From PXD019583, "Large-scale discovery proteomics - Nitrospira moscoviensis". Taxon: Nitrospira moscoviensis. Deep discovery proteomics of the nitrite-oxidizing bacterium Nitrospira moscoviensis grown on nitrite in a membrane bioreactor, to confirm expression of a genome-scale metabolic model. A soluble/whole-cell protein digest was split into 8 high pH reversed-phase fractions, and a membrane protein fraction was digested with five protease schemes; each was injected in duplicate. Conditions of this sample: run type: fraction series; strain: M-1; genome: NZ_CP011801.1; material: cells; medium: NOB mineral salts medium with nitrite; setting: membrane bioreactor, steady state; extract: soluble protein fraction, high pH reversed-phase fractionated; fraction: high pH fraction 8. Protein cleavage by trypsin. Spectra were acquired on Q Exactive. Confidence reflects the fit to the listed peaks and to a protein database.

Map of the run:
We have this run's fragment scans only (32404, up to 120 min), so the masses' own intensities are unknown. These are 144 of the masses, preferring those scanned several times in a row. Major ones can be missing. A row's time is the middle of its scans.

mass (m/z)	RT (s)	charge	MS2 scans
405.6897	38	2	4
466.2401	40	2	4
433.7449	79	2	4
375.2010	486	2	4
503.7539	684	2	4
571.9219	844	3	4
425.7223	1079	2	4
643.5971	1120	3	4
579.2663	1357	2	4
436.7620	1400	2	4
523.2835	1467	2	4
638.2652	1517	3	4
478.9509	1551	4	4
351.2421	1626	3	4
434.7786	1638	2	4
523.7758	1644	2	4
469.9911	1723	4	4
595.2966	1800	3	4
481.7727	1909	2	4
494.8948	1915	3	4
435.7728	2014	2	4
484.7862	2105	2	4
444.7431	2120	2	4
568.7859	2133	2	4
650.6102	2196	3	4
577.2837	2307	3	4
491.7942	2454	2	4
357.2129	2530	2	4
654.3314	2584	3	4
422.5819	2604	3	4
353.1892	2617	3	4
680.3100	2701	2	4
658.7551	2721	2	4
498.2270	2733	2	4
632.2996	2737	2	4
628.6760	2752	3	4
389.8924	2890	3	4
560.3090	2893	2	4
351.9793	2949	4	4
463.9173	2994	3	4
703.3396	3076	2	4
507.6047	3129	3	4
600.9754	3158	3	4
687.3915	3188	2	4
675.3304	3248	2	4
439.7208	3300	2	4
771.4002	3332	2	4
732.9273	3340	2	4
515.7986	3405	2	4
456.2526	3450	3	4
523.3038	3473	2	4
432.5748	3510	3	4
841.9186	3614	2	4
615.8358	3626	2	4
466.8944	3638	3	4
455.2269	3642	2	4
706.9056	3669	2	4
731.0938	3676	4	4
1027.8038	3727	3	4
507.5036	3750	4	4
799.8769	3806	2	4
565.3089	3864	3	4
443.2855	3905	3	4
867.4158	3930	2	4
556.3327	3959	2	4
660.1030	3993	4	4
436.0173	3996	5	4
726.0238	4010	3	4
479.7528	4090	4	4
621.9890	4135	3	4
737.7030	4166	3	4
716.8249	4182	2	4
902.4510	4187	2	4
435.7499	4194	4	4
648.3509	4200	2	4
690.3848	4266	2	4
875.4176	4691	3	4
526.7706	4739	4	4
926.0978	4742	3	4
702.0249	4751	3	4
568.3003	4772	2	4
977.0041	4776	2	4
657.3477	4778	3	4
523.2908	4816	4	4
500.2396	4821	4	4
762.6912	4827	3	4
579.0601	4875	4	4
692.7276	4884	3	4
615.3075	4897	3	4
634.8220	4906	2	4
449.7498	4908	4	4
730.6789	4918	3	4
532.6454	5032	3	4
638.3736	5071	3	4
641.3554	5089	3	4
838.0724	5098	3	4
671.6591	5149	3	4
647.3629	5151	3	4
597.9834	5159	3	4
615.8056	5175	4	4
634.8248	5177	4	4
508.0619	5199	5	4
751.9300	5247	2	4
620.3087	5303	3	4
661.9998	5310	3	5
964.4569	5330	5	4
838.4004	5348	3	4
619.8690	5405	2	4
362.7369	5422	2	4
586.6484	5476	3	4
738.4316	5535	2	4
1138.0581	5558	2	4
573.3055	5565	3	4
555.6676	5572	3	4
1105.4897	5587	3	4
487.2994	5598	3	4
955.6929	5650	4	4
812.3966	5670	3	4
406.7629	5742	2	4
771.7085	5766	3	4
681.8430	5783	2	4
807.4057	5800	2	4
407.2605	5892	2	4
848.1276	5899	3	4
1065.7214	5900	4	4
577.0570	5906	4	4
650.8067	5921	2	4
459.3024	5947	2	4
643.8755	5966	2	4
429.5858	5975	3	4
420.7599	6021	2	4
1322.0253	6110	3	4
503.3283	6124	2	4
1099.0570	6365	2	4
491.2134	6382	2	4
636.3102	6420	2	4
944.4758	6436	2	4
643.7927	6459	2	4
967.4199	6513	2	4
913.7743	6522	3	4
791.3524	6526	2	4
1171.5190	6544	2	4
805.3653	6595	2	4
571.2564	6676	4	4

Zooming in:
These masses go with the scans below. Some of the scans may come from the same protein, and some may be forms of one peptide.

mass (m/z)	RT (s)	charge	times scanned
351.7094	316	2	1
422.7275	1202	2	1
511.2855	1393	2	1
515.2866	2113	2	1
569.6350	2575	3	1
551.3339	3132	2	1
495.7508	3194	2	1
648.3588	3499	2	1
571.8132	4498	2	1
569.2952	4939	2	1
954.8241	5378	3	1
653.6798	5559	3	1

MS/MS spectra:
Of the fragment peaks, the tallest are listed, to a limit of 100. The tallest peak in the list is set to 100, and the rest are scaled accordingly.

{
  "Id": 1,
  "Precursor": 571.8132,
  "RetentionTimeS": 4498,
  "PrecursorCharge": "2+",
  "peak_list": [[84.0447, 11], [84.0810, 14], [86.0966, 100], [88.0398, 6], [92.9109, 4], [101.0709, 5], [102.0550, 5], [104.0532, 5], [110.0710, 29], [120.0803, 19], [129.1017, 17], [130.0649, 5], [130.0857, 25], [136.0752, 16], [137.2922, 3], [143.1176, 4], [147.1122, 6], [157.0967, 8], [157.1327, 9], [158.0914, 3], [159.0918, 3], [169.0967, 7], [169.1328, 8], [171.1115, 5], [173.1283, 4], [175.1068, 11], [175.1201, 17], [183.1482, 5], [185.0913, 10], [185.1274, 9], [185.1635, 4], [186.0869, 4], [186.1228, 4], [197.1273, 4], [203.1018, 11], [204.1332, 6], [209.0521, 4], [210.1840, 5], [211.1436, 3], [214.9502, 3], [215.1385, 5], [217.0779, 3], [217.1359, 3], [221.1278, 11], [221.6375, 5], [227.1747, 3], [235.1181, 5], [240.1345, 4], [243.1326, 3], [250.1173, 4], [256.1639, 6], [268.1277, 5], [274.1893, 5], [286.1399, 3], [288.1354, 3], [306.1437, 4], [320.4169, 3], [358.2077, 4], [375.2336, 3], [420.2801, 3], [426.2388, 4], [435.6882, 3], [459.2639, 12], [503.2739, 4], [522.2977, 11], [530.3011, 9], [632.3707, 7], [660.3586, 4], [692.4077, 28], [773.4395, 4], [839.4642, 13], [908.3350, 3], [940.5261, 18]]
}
Call: TTTFGLFSIR
Assignment confidence: confident, 99%
What each peak is:
mz,ion
175.1201,y1
375.2336,y3
522.2977,y4
692.4077,y6
839.4642,y7
940.5261,y8
203.1018,b2
158.0914,y1-NH3
358.2077,y3-NH3
185.0913,b2-H2O
286.1399,b3-H2O
175.1068,a2
143.1176,internal GL-CO
171.1115,internal GL
288.1354,internal TFG-H2O
306.1437,internal TFG
86.0966,imm(L/I)
120.0803,imm(F)

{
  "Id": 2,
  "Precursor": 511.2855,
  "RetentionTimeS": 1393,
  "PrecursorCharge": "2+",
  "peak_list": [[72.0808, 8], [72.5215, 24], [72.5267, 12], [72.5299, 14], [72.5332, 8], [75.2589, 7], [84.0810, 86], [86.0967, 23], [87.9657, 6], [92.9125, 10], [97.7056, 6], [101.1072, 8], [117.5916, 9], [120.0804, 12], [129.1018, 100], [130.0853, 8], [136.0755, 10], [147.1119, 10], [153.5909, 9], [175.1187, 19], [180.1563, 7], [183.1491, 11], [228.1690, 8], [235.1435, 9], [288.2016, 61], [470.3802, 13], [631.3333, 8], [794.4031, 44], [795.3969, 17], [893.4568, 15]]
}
Call: KVYVEDLR
Assignment confidence: confident, 99%
What each peak is:
mz,ion
175.1187,y1
288.2016,y2
631.3333,y5
794.4031,y6
893.4568,y7
228.1690,b2
101.1072,a1
72.0808,imm(V)
84.0810,imm(K-NH3)
86.0967,imm(L/I)
136.0755,imm(Y)

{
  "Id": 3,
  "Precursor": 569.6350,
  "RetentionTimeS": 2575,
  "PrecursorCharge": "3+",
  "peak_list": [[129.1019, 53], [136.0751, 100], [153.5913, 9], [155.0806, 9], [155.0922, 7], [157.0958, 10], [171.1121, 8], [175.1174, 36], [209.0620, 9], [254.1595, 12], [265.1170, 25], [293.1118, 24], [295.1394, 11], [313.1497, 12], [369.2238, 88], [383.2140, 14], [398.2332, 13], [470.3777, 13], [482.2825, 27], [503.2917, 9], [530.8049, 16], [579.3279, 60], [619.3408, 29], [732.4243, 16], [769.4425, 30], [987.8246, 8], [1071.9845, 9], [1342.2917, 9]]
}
Call: GVYETPGGTILHVAHR
Assignment confidence: confident, 99%
What each peak is:
mz,ion
175.1174,y1
383.2140,y3
482.2825,y4
619.3408,y5
732.4243,y6
530.8049,y10^2
579.3279,y11^2
157.0958,b2
129.1019,a2
155.0806,internal PG
171.1121,internal VA
265.1170,internal YE-CO
293.1118,internal YE
313.1497,internal TPGG
136.0751,imm(Y)

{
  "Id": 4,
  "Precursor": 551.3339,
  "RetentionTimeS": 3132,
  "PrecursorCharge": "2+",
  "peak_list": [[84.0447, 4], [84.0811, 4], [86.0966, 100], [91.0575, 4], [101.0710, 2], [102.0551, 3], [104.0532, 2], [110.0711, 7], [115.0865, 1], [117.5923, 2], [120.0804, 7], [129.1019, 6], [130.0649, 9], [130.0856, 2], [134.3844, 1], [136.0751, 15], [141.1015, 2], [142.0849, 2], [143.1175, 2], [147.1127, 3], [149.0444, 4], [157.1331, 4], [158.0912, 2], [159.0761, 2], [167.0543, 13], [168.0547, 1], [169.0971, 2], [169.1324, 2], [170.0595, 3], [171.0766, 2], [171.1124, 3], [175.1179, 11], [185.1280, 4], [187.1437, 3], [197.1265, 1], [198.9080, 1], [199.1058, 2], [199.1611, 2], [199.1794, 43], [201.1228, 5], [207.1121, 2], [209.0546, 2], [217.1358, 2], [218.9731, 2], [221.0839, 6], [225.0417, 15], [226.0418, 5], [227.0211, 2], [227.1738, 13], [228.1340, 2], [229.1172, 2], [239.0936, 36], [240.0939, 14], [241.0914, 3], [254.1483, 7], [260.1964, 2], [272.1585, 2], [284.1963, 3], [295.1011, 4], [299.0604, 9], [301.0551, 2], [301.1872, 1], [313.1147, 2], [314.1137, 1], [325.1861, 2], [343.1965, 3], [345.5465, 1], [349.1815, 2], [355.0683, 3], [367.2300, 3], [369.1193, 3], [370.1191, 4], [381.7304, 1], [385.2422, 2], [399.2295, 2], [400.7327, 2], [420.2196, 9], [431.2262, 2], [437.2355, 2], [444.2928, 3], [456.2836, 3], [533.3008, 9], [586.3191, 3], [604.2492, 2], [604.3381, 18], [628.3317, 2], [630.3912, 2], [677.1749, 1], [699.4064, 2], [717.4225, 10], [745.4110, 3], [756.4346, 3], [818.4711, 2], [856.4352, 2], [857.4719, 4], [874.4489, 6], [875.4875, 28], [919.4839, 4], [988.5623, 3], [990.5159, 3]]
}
Call: LLGTLALASSR
Assignment confidence: confident, 99%
What each peak is:
mz,ion
175.1179,y1
349.1815,y3
420.2196,y4
533.3008,y5
604.3381,y6
717.4225,y7
818.4711,y8
875.4875,y9
988.5623,y10
227.1738,b2
284.1963,b3
385.2422,b4
158.0912,y1-NH3
699.4064,y7-H2O
400.7327,y8-H2O^2
857.4719,y9-H2O
367.2300,b4-H2O
199.1794,a2
143.1175,internal LG-CO
157.1331,internal LA-CO
159.0761,internal GT
171.1124,internal LG
185.1280,internal LA
254.1483,internal LGT-H2O
272.1585,internal LGT
343.1965,internal GTLA
86.0966,imm(L/I)

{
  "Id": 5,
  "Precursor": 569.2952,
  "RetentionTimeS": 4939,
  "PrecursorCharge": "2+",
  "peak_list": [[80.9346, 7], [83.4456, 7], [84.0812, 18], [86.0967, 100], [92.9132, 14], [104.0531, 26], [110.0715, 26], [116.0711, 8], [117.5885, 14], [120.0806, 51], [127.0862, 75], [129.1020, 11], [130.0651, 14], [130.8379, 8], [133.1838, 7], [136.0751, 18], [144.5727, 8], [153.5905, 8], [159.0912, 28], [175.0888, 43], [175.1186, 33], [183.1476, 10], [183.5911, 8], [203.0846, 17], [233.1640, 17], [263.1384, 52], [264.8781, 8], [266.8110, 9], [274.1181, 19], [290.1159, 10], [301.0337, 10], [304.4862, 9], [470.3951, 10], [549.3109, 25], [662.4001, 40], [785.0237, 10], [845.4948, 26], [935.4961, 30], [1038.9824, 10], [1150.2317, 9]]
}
Call: AMSWLQFVR
Assignment confidence: confident, 99%
What each peak is:
mz,ion
175.1186,y1
549.3109,y4
662.4001,y5
935.4961,y7
203.0846,b2
290.1159,b3
175.0888,a2
274.1181,internal SW
86.0967,imm(L/I)
104.0531,imm(M)
120.0806,imm(F)
159.0912,imm(W)

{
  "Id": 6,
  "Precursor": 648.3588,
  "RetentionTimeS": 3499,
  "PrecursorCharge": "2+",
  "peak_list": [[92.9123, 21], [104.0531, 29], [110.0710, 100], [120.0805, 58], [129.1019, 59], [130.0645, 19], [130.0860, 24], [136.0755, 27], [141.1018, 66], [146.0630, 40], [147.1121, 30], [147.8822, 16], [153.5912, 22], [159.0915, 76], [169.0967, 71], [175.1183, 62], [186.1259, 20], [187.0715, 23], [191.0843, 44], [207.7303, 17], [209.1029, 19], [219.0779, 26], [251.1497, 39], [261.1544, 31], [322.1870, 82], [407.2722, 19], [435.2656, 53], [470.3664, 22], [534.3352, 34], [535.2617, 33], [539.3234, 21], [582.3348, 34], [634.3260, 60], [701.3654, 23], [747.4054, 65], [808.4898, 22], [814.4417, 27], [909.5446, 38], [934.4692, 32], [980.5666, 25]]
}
Call: MSPATLLAHLNK
Assignment confidence: confident, 99%
What each peak is:
mz,ion
147.1121,y1
261.1544,y2
582.3348,y5
808.4898,y7
909.5446,y8
539.3234,y10^2
219.0779,b2
129.1019,y1-H2O
130.0860,y1-NH3
191.0843,a2
322.1870,internal LAH
104.0531,imm(M)
110.0710,imm(H)

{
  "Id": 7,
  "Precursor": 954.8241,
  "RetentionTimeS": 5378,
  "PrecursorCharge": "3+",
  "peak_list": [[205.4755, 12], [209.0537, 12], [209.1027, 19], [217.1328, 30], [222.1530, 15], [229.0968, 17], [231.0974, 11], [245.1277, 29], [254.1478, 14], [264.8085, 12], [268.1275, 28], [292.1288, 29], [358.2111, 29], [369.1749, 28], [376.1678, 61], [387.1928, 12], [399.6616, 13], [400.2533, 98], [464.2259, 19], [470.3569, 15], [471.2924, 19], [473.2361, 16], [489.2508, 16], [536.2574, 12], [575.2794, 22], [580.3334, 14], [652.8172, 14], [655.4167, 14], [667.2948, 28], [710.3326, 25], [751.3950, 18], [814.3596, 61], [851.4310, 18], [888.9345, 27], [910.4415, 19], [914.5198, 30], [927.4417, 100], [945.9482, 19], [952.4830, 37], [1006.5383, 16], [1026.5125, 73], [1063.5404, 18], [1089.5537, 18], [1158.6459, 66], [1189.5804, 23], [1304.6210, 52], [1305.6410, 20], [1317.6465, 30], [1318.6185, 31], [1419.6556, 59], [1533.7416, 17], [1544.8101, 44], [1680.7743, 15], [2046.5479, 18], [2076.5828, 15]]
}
Call: AHGGVNMFLVYQPSTTPFGTTALAPGVK picked at isotope +1
Assignment confidence: probable, 90%
What each peak is:
mz,ion
400.2533,y4
471.2924,y5
655.4167,y7
914.5198,y10
1158.6459,y12
1544.8101,y16
209.1027,b2
536.2574,b6
667.2948,b7
814.3596,b8
927.4417,b9
464.2259,b9^2
1026.5125,b10
1189.5804,b11
1317.6465,b12
1089.5537,y21-NH3^2
217.1328,internal PF-CO
245.1277,internal PF
254.1478,internal PGV
292.1288,internal YQ
575.2794,internal PFGTTA

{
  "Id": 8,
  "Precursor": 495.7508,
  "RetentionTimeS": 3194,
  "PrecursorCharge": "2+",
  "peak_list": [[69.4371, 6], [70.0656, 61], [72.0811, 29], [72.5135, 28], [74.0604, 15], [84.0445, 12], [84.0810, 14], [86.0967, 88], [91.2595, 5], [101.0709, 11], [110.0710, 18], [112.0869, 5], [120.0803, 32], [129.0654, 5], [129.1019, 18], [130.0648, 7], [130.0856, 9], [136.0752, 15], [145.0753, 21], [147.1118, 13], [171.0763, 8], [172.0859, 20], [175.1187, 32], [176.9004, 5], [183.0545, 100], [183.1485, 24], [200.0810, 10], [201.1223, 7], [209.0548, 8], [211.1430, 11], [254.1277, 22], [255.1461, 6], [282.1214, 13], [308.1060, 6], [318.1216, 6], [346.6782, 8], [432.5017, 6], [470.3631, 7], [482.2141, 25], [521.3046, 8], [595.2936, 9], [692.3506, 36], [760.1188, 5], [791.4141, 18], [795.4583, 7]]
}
Call: no peptide assigned

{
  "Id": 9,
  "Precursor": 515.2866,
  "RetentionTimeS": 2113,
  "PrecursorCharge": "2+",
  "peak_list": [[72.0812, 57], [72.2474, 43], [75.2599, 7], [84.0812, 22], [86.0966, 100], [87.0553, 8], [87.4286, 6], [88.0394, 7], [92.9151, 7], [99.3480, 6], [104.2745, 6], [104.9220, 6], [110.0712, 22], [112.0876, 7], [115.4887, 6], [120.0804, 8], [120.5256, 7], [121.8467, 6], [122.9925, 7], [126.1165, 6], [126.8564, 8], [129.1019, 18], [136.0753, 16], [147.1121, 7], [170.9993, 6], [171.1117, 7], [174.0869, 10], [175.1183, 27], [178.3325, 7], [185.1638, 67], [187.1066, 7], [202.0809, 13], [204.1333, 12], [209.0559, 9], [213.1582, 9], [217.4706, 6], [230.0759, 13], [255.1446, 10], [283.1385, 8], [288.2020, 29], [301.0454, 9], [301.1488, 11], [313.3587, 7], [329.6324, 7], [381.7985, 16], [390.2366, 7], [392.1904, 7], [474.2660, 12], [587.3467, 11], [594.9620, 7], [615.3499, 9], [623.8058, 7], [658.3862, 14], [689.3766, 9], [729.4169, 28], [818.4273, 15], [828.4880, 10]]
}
Call: NSVAAIGEIR
Assignment confidence: confident, 99%
What each peak is:
mz,ion
175.1183,y1
288.2020,y2
474.2660,y4
587.3467,y5
658.3862,y6
729.4169,y7
828.4880,y8
202.0809,b2
301.1488,b3
283.1385,b3-H2O
87.0553,a1
174.0869,a2
171.1117,internal VA
187.1066,internal SV
72.0812,imm(V)
86.0966,imm(L/I)
112.0876,imm(R-NH3)

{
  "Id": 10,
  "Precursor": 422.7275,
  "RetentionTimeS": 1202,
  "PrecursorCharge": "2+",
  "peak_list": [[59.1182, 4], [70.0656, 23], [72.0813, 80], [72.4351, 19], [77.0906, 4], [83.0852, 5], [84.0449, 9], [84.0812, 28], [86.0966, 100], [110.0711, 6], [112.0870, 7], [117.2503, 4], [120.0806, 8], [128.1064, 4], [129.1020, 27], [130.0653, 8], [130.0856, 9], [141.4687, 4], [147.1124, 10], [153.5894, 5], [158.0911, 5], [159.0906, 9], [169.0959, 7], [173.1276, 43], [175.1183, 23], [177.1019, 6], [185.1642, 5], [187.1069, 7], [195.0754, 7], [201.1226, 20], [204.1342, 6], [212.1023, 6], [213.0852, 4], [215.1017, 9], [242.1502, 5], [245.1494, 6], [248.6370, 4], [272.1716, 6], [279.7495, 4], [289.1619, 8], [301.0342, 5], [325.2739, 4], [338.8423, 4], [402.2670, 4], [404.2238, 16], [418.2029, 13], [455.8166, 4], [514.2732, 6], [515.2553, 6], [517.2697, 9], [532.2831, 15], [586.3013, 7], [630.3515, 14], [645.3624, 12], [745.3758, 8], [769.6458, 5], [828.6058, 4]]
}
Call: VDLVENR
Assignment confidence: confident, 99%
What each peak is:
mz,ion
175.1183,y1
289.1619,y2
418.2029,y3
517.2697,y4
630.3515,y5
745.3758,y6
215.1017,b2
158.0911,y1-NH3
187.1069,a2
72.0813,imm(V)
84.0449,imm(E-H2O)
86.0966,imm(L/I)
112.0870,imm(R-NH3)

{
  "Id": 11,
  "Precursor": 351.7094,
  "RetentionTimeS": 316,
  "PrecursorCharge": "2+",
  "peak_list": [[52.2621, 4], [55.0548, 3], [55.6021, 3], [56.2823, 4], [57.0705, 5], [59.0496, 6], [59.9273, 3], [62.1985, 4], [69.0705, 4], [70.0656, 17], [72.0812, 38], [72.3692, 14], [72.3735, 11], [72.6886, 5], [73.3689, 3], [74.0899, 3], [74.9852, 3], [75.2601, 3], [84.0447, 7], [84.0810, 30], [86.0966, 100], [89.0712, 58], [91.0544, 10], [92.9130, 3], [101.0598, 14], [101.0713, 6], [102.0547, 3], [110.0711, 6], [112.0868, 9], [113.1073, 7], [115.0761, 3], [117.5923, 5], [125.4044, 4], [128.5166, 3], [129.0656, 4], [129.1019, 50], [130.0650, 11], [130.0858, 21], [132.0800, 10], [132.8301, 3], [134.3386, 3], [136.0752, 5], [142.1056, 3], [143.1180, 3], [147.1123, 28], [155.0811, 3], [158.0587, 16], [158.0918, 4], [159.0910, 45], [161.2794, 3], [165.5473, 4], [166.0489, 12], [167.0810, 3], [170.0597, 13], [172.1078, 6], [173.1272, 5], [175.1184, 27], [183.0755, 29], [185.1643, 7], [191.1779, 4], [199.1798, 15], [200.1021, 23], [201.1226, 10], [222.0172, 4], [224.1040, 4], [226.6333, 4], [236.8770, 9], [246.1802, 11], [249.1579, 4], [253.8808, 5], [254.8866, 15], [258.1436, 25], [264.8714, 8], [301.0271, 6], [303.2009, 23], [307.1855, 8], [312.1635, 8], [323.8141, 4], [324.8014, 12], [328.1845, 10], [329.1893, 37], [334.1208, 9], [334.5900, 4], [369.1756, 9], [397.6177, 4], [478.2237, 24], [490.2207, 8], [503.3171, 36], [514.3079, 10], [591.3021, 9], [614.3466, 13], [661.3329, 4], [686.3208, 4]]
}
Call: AQSLGVK
Assignment confidence: probable, 95%
What each peak is:
mz,ion
147.1123,y1
246.1802,y2
303.2009,y3
503.3171,y5
200.1021,b2
129.1019,y1-H2O
130.0858,y1-NH3
614.3466,y6-NH3
307.1855,y6-H2O^2
183.0755,b2-NH3
172.1078,a2
258.1436,internal SLG
72.0812,imm(V)
84.0447,imm(Q-NH3)
84.0810,imm(K-NH3)
86.0966,imm(L/I)
101.0713,imm(Q)

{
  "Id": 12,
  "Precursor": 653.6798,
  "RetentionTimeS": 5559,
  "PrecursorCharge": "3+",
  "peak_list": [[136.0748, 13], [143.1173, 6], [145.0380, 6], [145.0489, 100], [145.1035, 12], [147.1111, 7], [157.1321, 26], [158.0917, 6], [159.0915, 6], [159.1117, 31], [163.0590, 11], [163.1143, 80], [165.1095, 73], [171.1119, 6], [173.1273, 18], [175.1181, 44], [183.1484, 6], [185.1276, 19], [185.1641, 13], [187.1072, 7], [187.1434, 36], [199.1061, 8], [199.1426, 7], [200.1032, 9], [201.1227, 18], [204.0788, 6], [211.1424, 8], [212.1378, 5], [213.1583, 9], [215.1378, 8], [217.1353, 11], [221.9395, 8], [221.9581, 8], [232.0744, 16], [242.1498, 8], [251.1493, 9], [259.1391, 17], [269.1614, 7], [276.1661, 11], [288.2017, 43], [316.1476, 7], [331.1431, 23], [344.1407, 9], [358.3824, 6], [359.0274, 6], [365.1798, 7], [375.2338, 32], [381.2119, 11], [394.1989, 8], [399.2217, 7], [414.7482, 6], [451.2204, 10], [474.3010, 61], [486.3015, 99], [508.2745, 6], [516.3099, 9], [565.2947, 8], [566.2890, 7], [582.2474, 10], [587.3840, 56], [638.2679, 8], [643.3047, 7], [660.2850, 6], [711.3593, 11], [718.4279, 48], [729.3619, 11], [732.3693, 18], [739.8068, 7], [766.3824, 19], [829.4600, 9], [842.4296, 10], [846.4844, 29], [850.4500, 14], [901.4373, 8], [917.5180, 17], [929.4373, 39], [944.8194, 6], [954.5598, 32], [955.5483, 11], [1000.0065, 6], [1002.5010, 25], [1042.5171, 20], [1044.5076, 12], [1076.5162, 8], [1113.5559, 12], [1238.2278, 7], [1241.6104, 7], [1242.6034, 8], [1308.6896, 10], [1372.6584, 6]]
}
Call: IASELHDYLAQMLVVTR
Assignment confidence: confident, 99%
What each peak is:
mz,ion
175.1181,y1
276.1661,y2
375.2338,y3
474.3010,y4
587.3840,y5
718.4279,y6
846.4844,y7
917.5180,y8
1308.6896,y11
185.1276,b2
929.4373,b8
1042.5171,b9
1113.5559,b10
1241.6104,b11
1372.6584,b12
842.4296,b15^2
158.0917,y1-NH3
259.1391,y2-NH3
829.4600,y7-NH3
157.1321,a2
901.4373,a8
331.1431,internal AQM
136.0748,imm(Y)
1242.6034,b11 13C

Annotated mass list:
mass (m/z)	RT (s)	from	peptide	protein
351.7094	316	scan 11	AQSLGVK	argG
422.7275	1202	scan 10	VDLVENR	argG
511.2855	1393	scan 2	KVYVEDLR	argG
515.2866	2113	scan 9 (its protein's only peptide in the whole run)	NSVAAIGEIR	czcA (rests on one peptide)
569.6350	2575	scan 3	GVYETPGGTILHVAHR	argG
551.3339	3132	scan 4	LLGTLALASSR	Histidine kinase (A0A0K2GDE2)
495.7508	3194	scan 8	unknown	-
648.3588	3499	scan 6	MSPATLLAHLNK	argG
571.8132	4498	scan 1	TTTFGLFSIR	Histidine kinase (A0A0K2GDE2)
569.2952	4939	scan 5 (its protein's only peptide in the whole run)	AMSWLQFVR	ATPase (AAA+ superfamily) (A0A0K2GH46) (rests on one peptide)
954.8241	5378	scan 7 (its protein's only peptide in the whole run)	AHGGVNMFLVYQPSTTPFGTTALAPGVK picked at isotope +1	ATPase (AAA+ superfamily) (A0A0K2GH46) (rests on one peptide)
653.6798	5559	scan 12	IASELHDYLAQMLVVTR	Histidine kinase (A0A0K2GDE2)

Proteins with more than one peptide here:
- Scans 1, 4 and 12: 3 peptides of Histidine kinase (NITMOv2_2557, A0A0K2GDE2). These scans cover residues 392-402, 613-629 and 769-778 of its 972 residues.
- Scans 2, 3, 6, 10 and 11: 5 peptides of Argininosuccinate synthase (argG, A0A0K2G8A9). These scans cover residues 54-68, 239-250, 260-266 and 274-289 of its 404 residues.
- Scans 5 and 7: 2 peptides of ATPase (AAA+ superfamily) (NITMOv2_3901, A0A0K2GH46). These scans cover residues 352-388 of its 390 residues.